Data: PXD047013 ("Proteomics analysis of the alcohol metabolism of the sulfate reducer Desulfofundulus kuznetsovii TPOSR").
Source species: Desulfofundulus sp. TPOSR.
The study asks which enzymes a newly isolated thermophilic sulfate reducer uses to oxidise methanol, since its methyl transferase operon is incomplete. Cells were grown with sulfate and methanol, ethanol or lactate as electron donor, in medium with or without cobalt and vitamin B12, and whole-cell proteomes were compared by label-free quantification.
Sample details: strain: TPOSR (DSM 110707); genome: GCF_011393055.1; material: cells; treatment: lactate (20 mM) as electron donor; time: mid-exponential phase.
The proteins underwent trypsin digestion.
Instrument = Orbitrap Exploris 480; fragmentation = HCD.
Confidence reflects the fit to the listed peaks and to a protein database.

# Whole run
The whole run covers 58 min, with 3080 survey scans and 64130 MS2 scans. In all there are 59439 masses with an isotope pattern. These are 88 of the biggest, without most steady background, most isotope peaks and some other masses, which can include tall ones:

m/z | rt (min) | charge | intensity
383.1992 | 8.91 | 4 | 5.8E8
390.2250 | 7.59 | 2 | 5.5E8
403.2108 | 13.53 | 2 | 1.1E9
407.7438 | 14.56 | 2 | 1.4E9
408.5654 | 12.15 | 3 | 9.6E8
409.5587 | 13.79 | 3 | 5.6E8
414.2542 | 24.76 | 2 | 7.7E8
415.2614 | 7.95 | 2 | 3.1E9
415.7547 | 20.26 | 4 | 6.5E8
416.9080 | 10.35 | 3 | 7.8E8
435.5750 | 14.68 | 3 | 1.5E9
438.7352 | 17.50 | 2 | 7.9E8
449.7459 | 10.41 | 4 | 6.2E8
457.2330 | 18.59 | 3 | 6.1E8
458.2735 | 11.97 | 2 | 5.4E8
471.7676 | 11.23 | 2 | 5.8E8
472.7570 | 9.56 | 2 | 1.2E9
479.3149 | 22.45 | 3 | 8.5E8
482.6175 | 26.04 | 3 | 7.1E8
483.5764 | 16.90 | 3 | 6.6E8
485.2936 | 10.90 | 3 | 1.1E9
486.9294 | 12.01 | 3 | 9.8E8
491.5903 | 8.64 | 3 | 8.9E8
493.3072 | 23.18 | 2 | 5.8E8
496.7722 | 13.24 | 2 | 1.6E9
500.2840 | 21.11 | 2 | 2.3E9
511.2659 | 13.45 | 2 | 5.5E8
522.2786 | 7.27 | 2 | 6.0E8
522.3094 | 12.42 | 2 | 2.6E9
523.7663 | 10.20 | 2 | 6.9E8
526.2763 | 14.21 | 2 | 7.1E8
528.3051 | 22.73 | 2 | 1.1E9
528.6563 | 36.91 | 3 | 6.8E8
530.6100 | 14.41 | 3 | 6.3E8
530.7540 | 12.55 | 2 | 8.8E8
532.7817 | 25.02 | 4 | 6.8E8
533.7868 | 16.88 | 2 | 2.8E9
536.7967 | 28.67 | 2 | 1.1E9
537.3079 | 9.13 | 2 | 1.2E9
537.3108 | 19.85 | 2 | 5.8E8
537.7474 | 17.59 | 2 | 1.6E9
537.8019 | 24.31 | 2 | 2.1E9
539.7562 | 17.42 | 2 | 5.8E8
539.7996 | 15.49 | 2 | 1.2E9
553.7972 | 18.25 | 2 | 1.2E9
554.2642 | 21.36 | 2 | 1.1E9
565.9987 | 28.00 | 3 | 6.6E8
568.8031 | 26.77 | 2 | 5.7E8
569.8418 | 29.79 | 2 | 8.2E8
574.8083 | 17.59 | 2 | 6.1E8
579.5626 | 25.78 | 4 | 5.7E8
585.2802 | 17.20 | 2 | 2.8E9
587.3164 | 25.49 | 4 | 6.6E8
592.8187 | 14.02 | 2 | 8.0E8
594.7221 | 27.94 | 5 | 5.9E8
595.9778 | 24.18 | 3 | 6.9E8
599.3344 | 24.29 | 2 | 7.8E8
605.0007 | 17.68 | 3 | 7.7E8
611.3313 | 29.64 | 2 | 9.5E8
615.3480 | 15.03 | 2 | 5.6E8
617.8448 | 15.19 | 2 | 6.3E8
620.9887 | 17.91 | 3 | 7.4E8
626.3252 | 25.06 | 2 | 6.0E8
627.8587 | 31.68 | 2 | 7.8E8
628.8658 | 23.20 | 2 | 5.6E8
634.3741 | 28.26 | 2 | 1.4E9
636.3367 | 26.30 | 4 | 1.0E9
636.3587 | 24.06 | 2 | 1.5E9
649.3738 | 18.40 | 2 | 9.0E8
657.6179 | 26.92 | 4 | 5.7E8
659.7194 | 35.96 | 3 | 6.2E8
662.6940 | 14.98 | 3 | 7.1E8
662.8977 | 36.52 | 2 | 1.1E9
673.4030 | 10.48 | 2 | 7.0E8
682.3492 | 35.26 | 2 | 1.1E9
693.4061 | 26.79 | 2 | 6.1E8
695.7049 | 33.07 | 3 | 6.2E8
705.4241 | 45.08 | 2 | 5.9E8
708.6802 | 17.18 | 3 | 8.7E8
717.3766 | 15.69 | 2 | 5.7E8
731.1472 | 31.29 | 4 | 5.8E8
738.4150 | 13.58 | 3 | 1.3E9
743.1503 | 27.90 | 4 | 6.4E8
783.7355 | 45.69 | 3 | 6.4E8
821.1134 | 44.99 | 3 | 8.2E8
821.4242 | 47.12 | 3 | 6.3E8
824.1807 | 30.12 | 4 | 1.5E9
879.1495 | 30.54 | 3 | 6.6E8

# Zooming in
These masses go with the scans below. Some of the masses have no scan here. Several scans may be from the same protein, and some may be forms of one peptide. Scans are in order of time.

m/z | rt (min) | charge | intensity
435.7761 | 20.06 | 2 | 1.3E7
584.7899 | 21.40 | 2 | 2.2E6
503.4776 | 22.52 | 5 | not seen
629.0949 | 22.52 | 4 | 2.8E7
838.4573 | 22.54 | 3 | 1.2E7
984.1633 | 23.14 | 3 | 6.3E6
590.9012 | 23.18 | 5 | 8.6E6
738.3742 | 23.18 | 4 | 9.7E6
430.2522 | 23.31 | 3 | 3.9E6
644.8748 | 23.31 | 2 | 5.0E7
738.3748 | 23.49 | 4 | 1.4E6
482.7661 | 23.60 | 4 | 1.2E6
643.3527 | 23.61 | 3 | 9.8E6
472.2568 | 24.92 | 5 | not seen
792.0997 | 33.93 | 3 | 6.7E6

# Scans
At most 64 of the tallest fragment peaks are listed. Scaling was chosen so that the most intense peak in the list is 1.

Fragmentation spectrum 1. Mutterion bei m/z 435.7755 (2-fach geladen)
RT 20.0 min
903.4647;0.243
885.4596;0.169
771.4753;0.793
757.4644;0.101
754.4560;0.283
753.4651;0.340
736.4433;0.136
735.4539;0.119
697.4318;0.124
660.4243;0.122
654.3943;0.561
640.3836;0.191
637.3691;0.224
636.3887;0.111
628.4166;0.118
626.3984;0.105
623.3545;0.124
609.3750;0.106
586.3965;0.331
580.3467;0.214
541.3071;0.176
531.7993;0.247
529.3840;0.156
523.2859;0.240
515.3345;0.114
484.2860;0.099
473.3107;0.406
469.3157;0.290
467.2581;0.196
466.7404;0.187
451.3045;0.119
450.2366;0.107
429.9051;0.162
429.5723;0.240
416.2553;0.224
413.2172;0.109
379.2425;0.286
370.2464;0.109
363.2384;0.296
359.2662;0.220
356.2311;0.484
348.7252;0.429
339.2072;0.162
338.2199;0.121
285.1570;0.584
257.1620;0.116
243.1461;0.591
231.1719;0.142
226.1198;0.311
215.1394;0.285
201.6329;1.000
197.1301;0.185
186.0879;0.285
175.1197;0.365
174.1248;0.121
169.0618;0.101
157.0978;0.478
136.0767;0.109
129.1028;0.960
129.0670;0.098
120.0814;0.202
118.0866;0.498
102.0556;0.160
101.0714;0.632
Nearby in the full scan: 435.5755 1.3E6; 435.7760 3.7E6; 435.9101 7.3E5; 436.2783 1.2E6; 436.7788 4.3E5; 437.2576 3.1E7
Proposed peptide: VGQINKLV
Confidence in the match: very high
Other possibilities: nothing close
Ions assigned:
118.0866: y1
231.1719: y2
359.2662: y3
473.3107: y4
586.3965: y5
771.4753: y7
157.0978: b2
285.1570: b3
640.3836: b6
753.4651: b7
697.4318: y6-NH3
754.4560: y7-NH3
623.3545: b6-NH3
735.4539: b7-H2O
736.4433: b7-NH3
129.1028: a2
257.1620: a3
356.2311: int. INK
413.2172: int. GQIN
469.3157: int. INKL
484.2860: int. QINK
101.0714: Q immonium

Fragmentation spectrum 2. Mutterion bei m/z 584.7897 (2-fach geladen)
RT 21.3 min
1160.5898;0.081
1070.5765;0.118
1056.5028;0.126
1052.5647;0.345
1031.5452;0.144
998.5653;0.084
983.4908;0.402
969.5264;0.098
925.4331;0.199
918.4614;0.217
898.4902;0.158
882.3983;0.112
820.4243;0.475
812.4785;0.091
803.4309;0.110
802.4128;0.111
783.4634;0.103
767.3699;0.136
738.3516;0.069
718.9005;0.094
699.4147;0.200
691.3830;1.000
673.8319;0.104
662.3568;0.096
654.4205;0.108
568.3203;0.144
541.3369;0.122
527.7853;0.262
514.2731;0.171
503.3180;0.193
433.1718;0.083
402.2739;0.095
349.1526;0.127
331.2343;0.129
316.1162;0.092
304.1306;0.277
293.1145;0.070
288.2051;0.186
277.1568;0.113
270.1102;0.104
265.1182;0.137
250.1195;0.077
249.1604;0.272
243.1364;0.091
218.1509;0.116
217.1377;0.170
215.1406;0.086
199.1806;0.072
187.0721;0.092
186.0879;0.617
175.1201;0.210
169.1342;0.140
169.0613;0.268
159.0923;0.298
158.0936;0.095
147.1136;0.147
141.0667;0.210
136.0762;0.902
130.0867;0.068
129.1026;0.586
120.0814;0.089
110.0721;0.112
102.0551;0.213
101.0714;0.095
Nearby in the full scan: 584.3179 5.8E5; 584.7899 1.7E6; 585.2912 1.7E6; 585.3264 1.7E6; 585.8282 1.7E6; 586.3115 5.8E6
Proposed peptide: ANYEGMTALAK
Confidence in the match: very high
Other possibilities: nothing close
Ions assigned:
147.1136: y1
218.1509: y2
331.2343: y3
402.2739: y4
503.3180: y5
691.3830: y7
820.4243: y8
983.4908: y9
186.0879: b2
349.1526: b3
129.1026: y1-H2O
130.0867: y1-NH3
802.4128: y8-H2O
169.0613: b2-NH3
158.0936: a2
102.0551: E immonium
136.0762: Y immonium

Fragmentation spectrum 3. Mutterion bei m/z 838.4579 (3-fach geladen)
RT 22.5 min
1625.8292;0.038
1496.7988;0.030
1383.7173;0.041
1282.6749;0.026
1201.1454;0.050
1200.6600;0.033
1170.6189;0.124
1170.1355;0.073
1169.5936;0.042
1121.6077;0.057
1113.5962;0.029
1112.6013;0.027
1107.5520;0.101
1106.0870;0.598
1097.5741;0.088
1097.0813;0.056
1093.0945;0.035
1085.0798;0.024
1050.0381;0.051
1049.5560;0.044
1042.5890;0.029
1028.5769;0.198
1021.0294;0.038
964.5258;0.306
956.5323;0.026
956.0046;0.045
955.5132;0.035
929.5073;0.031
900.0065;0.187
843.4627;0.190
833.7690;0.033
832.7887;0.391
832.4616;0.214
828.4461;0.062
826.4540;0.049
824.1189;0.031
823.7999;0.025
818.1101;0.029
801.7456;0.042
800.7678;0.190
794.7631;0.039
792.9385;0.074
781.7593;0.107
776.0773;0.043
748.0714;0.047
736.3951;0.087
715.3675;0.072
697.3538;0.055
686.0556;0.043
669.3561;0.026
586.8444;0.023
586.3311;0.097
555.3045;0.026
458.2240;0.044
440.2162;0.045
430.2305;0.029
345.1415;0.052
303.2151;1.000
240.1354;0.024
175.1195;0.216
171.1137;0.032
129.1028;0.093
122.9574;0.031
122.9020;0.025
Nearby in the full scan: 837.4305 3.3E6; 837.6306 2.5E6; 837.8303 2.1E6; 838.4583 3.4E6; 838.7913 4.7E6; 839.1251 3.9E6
Proposed peptide: IGTGEKELTLGNETVLFRHDKR
Confidence in the match: very high
Other possibilities: nothing close
Ions assigned:
175.1195: y1
303.2151: y2
555.3045: y4
736.3951: y12++
792.9385: y13++
843.4627: y14++
900.0065: y15++
964.5258: y16++
1028.5769: y17++
1093.0945: y18++
1121.6077: y19++
748.0714: y19+++
781.7593: y20+++
800.7678: y21+++
171.1137: b2
458.2240: b5
586.3311: b6
715.3675: b7
828.4461: b8
929.5073: b9
1042.5890: b10
1106.0870: b20++
1170.1355: b21++
955.5132: y16-H2O++
956.0046: y16-NH3++
1112.6013: y19-H2O++
440.2162: b5-H2O
697.3538: b7-H2O
1097.0813: b20-H2O++
1097.5741: b20-NH3++
430.2305: a5
832.4616: precursor-H2O+++
832.7887: precursor-NH3+++
345.1415: int. NET

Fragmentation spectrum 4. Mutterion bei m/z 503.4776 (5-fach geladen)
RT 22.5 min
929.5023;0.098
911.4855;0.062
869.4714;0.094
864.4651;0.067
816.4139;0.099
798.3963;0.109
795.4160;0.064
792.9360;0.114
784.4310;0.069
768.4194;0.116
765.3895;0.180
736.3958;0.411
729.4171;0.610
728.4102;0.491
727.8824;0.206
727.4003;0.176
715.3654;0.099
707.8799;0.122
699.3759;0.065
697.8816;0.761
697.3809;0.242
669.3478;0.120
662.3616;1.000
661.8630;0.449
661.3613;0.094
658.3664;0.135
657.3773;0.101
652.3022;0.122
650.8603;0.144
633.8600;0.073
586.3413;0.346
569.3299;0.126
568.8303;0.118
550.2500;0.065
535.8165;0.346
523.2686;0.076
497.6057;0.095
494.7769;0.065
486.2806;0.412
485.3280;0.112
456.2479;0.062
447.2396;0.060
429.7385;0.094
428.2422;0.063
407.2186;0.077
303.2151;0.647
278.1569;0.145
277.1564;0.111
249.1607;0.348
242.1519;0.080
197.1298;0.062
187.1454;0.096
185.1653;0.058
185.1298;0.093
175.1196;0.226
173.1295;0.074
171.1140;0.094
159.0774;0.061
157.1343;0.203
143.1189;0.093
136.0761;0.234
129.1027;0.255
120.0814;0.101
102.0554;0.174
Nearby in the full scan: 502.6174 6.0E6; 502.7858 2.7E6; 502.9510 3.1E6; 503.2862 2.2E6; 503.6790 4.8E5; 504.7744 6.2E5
The same neutral mass as scan 3, in a different charge state and at about the same time. Shared peaks include that scan's b2, b7, b9, y1, y2, y12++ and y13++.
Proposed peptide: IGTGEKELTLGNETVLFRHDKR
Confidence in the match: very high
Other possibilities: nothing close
Ions assigned:
175.1196: y1
303.2151: y2
278.1569: y4++
429.7385: y6++
486.2806: y7++
535.8165: y8++
586.3413: y9++
650.8603: y10++
707.8799: y11++
736.3958: y12++
792.9360: y13++
171.1140: b2
715.3654: b7
929.5023: b9
699.3759: b19+++
727.4003: y12-H2O++
727.8824: y12-NH3++
784.4310: y13-NH3++
911.4855: b9-H2O
456.2479: b9-H2O++
143.1189: a2
102.0554: E immonium
120.0814: F immonium

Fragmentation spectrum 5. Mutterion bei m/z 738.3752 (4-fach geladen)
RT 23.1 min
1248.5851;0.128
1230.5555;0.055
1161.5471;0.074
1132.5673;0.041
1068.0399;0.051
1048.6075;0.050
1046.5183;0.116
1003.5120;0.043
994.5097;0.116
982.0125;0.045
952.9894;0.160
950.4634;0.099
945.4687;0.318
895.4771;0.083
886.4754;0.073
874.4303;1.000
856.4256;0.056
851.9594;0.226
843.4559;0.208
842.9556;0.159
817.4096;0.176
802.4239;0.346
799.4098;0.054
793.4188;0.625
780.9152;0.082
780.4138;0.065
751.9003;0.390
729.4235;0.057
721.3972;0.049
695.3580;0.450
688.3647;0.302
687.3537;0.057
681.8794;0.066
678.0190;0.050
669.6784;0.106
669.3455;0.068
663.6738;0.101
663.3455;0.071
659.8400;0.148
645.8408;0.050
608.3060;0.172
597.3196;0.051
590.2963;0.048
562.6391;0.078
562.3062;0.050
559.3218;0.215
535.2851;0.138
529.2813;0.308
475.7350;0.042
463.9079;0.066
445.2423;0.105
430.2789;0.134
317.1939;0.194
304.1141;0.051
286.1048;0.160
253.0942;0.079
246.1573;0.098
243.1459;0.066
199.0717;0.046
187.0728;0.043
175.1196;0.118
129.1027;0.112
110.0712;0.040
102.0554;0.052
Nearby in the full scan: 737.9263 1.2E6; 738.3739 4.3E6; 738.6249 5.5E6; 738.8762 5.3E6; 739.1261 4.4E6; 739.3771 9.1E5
Proposed peptide: HDKRFEHPTGIAITVSDTAGEEEIAAR
Confidence in the match: very high
Other possibilities: nothing close
Ions assigned:
175.1196: y1
246.1573: y2
317.1939: y3
430.2789: y4
559.3218: y5
688.3647: y6
817.4096: y7
874.4303: y8
945.4687: y9
1046.5183: y10
1161.5471: y11
1248.5851: y12
253.0942: b2
950.4634: b7
475.7350: b7++
659.8400: b11++
695.3580: b12++
463.9079: b12+++
751.9003: b13++
802.4239: b14++
535.2851: b14+++
851.9594: b15++
895.4771: b16++
597.3196: b16+++
952.9894: b17++
1003.5120: b18++
669.3455: b18+++
856.4256: y8-H2O
1230.5555: y12-H2O
793.4188: b14-H2O++
842.9556: b15-H2O++
886.4754: b16-H2O++
994.5097: b18-H2O++
187.0728: int. GE
286.1048: int. SDT-H2O
304.1141: int. SDT
102.0554: E immonium
110.0712: H immonium
669.6784: b18+++ isotope
843.4559: b15-H2O++ isotope

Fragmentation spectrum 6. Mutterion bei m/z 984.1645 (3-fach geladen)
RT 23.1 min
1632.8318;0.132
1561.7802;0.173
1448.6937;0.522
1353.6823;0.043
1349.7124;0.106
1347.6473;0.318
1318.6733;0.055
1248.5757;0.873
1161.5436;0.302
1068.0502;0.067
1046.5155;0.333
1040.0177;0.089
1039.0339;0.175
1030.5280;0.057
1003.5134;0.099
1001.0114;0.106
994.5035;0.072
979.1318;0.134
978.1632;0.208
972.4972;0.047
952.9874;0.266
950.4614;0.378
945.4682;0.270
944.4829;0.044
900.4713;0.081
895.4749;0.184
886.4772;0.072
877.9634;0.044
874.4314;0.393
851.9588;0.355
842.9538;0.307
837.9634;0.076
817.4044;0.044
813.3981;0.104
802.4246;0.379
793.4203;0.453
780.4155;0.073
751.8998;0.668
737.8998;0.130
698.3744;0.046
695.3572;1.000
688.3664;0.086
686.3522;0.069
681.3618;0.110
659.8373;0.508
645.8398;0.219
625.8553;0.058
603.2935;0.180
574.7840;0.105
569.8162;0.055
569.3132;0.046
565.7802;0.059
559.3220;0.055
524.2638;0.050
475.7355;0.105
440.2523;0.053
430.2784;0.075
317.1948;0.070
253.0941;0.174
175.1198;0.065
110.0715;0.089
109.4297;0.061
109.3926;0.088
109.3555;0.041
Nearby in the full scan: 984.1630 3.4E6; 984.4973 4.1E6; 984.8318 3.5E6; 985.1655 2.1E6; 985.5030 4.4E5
The same neutral mass as scan 5, at another charge and at about the same time. The peaks in common include that scan's y5, y6, y7, y8, y9, y10, y11 and y12.
Proposed peptide: HDKRFEHPTGIAITVSDTAGEEEIAAR
Confidence in the match: very high
Other possibilities: nothing close
Ions assigned:
175.1198: y1
317.1948: y3
430.2784: y4
559.3220: y5
688.3664: y6
817.4044: y7
874.4314: y8
945.4682: y9
1046.5155: y10
1161.5436: y11
1248.5757: y12
1347.6473: y13
1448.6937: y14
1561.7802: y15
1001.0114: y20++
253.0941: b2
813.3981: b6
950.4614: b7
475.7355: b7++
524.2638: b8++
574.7840: b9++
603.2935: b10++
1318.6733: b11
659.8373: b11++
695.3572: b12++
751.8998: b13++
802.4246: b14++
851.9588: b15++
895.4749: b16++
952.9874: b17++
1003.5134: b18++
1039.0339: b19++
565.7802: b9-H2O++
686.3522: b12-H2O++
793.4203: b14-H2O++
842.9538: b15-H2O++
886.4772: b16-H2O++
944.4829: b17-NH3++
994.5035: b18-H2O++
1030.5280: b19-NH3++
978.1632: precursor-H2O+++
440.2523: int. PTGIA
110.0715: H immonium

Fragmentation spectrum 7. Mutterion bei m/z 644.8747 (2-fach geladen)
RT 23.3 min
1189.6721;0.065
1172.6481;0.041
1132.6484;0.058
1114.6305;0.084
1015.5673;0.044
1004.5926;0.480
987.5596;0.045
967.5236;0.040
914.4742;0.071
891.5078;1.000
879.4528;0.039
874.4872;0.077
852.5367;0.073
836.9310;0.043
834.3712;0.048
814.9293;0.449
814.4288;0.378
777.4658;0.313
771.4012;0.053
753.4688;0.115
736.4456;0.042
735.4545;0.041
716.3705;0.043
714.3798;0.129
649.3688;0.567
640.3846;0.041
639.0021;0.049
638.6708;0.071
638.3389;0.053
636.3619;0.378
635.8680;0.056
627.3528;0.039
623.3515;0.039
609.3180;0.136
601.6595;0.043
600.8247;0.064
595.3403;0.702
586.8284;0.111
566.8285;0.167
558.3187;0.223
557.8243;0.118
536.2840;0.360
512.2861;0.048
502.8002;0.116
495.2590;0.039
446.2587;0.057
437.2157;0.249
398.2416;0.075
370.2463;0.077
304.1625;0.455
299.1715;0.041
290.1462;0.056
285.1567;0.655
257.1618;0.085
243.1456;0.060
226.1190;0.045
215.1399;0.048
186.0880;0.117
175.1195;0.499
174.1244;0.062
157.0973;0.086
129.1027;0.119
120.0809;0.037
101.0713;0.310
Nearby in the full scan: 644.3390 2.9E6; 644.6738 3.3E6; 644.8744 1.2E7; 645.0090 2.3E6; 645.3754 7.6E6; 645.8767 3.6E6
Relative to scan 1, the neutral mass is about 418.20 Da heavier. The peaks in common include scan 1's b2, b3, b6 and b7. Shifted by that mass: that scan's y1 to 536.2840 (y4 here), y2 to 649.3688 (y5 here), y3 to 777.4658 (y6 here), y4 to 891.5078 (y7 here), y5 to 1004.5926 (y8 here).
Proposed peptide: VGQINKLVFDR
Confidence in the match: very high
Other possibilities: nothing close
Ions assigned:
175.1195: y1
290.1462: y2
437.2157: y3
536.2840: y4
649.3688: y5
777.4658: y6
891.5078: y7
446.2587: y7++
1004.5926: y8
502.8002: y8++
1132.6484: y9
566.8285: y9++
1189.6721: y10
595.3403: y10++
157.0973: b2
285.1567: b3
398.2416: b4
512.2861: b5
640.3846: b6
753.4688: b7
852.5367: b8
1114.6305: b10
557.8243: b10++
874.4872: y7-NH3
987.5596: y8-NH3
558.3187: y9-NH3++
1172.6481: y10-NH3
586.8284: y10-NH3++
495.2590: b5-NH3
623.3515: b6-NH3
735.4545: b7-H2O
129.1027: a2
257.1618: a3
370.2463: a4
635.8680: precursor-H2O++
636.3619: precursor-NH3++
186.0880: int. GQ
243.1456: int. NK
299.1715: int. GQI
101.0713: Q immonium
120.0809: F immonium

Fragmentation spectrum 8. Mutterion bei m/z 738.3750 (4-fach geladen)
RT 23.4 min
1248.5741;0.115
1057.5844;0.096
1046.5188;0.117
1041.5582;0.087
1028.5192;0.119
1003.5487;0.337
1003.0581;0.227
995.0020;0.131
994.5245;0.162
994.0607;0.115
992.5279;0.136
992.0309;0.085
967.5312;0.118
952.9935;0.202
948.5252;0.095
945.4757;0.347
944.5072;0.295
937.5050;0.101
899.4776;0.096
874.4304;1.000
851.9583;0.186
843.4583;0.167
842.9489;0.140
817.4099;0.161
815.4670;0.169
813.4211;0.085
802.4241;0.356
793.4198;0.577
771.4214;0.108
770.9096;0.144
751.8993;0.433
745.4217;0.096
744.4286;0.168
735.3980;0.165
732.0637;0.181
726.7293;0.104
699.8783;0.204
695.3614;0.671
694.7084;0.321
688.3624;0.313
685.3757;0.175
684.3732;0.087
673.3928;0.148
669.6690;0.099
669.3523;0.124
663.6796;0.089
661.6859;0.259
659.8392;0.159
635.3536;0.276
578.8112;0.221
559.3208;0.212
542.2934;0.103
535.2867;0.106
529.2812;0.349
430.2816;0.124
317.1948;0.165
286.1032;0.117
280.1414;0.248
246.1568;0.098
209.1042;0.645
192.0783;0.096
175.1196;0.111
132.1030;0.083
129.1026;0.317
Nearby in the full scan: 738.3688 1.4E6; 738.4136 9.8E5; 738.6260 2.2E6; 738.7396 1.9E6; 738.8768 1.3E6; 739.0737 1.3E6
Same neutral mass as scan 6, in a different charge state and at about the same time. The peaks in common include scan 6's y4, y5, y6, y7, y8, y9, y10 and y12.
Proposed peptide: HDKRFEHPTGIAITVSDTAGEEEIAAR
Confidence in the match: very high
Other possibilities: nothing close
Ions assigned:
175.1196: y1
246.1568: y2
317.1948: y3
430.2816: y4
559.3208: y5
688.3624: y6
817.4099: y7
874.4304: y8
945.4757: y9
1046.5188: y10
1248.5741: y12
659.8392: b11++
695.3614: b12++
751.8993: b13++
802.4241: b14++
535.2867: b14+++
851.9583: b15++
952.9935: b17++
669.3523: b18+++
542.2934: y5-NH3
793.4198: b14-H2O++
842.9489: b15-H2O++
995.0020: b18-NH3++
843.4583: b15-H2O++ isotope
Probably co-isolated: AHAFSKSAVEKIEAAGGKAEVI/3 at m/z 738.41, with y1 132.1030, b2 209.1042, b3 280.1414, y7 673.3928, y8 744.4286, y9 815.4670, b9 899.4776, y10 944.5072, b10 1028.5192

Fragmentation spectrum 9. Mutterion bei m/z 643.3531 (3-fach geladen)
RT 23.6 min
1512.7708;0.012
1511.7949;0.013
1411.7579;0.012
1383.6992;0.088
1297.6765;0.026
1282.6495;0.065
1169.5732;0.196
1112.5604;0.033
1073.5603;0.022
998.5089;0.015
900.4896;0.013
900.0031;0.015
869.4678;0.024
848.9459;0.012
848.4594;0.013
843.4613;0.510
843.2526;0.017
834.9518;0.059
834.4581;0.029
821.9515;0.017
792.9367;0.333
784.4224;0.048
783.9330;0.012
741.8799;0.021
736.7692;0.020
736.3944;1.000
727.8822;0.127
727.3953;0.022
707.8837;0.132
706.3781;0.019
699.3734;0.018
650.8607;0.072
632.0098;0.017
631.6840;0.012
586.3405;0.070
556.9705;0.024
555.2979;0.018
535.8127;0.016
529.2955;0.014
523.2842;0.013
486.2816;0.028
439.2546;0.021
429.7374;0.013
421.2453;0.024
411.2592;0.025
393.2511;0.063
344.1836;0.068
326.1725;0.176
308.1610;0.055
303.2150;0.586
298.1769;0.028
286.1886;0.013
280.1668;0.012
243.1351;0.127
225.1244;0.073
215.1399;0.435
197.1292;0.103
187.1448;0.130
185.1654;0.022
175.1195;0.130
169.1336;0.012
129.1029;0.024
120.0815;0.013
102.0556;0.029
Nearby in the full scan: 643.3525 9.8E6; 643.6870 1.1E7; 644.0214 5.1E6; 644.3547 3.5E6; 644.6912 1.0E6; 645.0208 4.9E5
Against scan 4, the neutral mass is about 585.31 Da lighter. The peaks in common include scan 4's y6++, y7++, y8++, y9++, y10++, y11++, y12++ and y13++. Moved by the same mass: scan 4's b9 to 344.1836 (b3 here).
Proposed peptide: ELTLGNETVLFRHDKR
Confidence in the match: very high
Other possibilities: nothing close
Ions assigned:
175.1195: y1
303.2150: y2
555.2979: y4
429.7374: y6++
486.2816: y7++
535.8127: y8++
586.3405: y9++
650.8607: y10++
707.8837: y11++
736.3944: y12++
792.9367: y13++
843.4613: y14++
900.0031: y15++
243.1351: b2
344.1836: b3
286.1886: y2-NH3
699.3734: y11-NH3++
727.3953: y12-H2O++
727.8822: y12-NH3++
783.9330: y13-H2O++
784.4224: y13-NH3++
834.4581: y14-H2O++
834.9518: y14-NH3++
225.1244: b2-H2O
326.1725: b3-H2O
439.2546: b4-H2O
102.0556: a1
215.1399: a2
120.0815: F immonium

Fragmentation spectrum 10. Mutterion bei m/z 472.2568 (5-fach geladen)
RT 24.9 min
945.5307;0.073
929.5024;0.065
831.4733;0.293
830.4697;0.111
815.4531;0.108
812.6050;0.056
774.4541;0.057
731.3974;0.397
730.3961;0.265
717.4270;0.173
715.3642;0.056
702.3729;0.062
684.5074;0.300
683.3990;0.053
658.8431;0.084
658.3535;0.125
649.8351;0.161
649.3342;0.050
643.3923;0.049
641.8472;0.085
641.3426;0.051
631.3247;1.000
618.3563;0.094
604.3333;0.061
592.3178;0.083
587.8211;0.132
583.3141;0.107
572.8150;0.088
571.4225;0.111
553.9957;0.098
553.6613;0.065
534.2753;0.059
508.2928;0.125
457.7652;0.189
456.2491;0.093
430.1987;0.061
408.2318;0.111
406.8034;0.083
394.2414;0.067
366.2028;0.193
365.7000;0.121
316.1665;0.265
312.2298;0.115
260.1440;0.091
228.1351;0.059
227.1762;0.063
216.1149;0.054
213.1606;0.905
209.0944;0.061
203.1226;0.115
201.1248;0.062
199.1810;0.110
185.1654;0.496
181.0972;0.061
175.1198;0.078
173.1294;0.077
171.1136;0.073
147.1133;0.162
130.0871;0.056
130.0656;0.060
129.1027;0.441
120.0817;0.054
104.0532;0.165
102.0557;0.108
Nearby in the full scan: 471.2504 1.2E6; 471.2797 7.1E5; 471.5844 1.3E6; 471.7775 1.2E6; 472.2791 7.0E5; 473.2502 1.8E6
Against scan 4, this peptide measures about 156.10 Da lighter. The peaks in common include scan 4's b2, b7 and b9. Moved by the same mass, divided by the ion's charge: scan 4's y2 to 147.1133 (y1 here), y7++ to 408.2318 (y6++ here), y8++ to 457.7652 (y7++ here), y9++ to 508.2928 (y8++ here), y10++ to 572.8150 (y9++ here).
Proposed peptide: IGTGEKELTLGNETVLFRHDK
Confidence in the match: very high
Other possibilities: nothing close
Ions assigned:
147.1133: y1
702.3729: y5
815.4531: y6
408.2318: y6++
457.7652: y7++
508.2928: y8++
572.8150: y9++
658.3535: y11++
171.1136: b2
715.3642: b7
929.5024: b9
129.1027: y1-H2O
130.0871: y1-NH3
649.3342: y11-H2O++
649.8351: y11-NH3++
456.2491: b9-H2O++
102.0557: E immonium
120.0817: F immonium
Probably co-isolated: LVVPVMER/2 at m/z 471.78, with y1 175.1198, b2 213.1606, b3 312.2298, y4 534.2753, y5 631.3247, y6 730.3961

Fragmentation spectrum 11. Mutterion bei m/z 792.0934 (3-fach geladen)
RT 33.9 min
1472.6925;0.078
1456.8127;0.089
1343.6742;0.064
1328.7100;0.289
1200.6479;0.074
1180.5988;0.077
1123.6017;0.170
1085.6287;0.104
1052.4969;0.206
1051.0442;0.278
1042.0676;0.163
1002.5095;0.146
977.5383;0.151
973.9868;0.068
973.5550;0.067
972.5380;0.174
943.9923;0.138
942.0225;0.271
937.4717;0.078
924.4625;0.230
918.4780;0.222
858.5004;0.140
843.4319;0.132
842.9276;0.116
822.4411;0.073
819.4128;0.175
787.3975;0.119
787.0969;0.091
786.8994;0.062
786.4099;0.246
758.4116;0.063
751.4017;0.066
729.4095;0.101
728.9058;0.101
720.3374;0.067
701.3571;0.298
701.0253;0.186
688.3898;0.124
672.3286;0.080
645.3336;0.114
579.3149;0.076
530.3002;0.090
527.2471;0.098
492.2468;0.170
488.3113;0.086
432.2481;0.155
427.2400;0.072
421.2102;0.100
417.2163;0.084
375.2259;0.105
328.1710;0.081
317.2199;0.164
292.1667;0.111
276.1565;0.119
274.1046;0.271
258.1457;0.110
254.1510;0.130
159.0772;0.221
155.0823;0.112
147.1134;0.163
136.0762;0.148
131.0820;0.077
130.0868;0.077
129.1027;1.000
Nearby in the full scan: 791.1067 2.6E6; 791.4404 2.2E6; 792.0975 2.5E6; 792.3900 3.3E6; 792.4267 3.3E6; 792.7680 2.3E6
Proposed peptide: KYEAPMVVKGADLNGLAELVEK
Confidence in the match: high
Other possibilities: nothing close
Ions assigned:
147.1134: y1
276.1565: y2
375.2259: y3
488.3113: y4
688.3898: y6
858.5004: y8
972.5380: y9
1085.6287: y10
1200.6479: y11
1328.7100: y13
1456.8127: y14
728.9058: y14++
942.0225: y18++
977.5383: y19++
1042.0676: y20++
1123.6017: y21++
292.1667: b2
421.2102: b3
492.2468: b4
720.3374: b6
819.4128: b7
918.4780: b8
645.3336: b12++
943.9923: b18++
129.1027: y1-H2O
130.0868: y1-NH3
258.1457: y2-H2O
328.1710: int. PMV
427.2400: int. PMVV
136.0762: Y immonium
729.4095: y14++ isotope

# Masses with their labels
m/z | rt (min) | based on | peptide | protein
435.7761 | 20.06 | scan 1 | VGQINKLV | CO-methylating acetyl-CoA synthase corrinoid iron-sulfur protein large subunit (A0A1M6DNA6)
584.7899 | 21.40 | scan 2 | ANYEGMTALAK | CO-methylating acetyl-CoA synthase corrinoid iron-sulfur protein large subunit (A0A1M6DNA6)
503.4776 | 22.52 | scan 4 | IGTGEKELTLGNETVLFRHDKR | CO-methylating acetyl-CoA synthase corrinoid iron-sulfur protein large subunit (A0A1M6DNA6)
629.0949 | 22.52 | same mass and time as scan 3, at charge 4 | IGTGEKELTLGNETVLFRHDKR | CO-methylating acetyl-CoA synthase corrinoid iron-sulfur protein large subunit (A0A1M6DNA6)
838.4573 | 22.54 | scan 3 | IGTGEKELTLGNETVLFRHDKR | CO-methylating acetyl-CoA synthase corrinoid iron-sulfur protein large subunit (A0A1M6DNA6)
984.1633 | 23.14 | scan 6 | HDKRFEHPTGIAITVSDTAGEEEIAAR | CO-methylating acetyl-CoA synthase corrinoid iron-sulfur protein large subunit (A0A1M6DNA6)
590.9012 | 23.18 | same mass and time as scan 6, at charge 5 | HDKRFEHPTGIAITVSDTAGEEEIAAR | CO-methylating acetyl-CoA synthase corrinoid iron-sulfur protein large subunit (A0A1M6DNA6)
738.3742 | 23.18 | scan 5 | HDKRFEHPTGIAITVSDTAGEEEIAAR | CO-methylating acetyl-CoA synthase corrinoid iron-sulfur protein large subunit (A0A1M6DNA6)
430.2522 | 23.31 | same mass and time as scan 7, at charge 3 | VGQINKLVFDR | CO-methylating acetyl-CoA synthase corrinoid iron-sulfur protein large subunit (A0A1M6DNA6)
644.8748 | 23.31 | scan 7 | VGQINKLVFDR | CO-methylating acetyl-CoA synthase corrinoid iron-sulfur protein large subunit (A0A1M6DNA6)
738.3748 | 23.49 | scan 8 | HDKRFEHPTGIAITVSDTAGEEEIAAR | CO-methylating acetyl-CoA synthase corrinoid iron-sulfur protein large subunit (A0A1M6DNA6)
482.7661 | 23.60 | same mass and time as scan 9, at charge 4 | ELTLGNETVLFRHDKR | CO-methylating acetyl-CoA synthase corrinoid iron-sulfur protein large subunit (A0A1M6DNA6)
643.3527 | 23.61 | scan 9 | ELTLGNETVLFRHDKR | CO-methylating acetyl-CoA synthase corrinoid iron-sulfur protein large subunit (A0A1M6DNA6)
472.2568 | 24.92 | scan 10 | IGTGEKELTLGNETVLFRHDK | CO-methylating acetyl-CoA synthase corrinoid iron-sulfur protein large subunit (A0A1M6DNA6)
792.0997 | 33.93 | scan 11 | KYEAPMVVKGADLNGLAELVEK | CO-methylating acetyl-CoA synthase corrinoid iron-sulfur protein large subunit (A0A1M6DNA6)

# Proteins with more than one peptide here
- Scans 1, 2, 3, 4, 5, 6, 7, 8, 9, 10 and 11: 8 peptides of CO-methylating acetyl-CoA synthase corrinoid iron-sulfur protein large subunit (SAMN02745219_00979, A0A1M6DNA6, Desulfofundulus thermosubterraneus). These scans cover residues 66-121 and 188-220 of its 445 residues.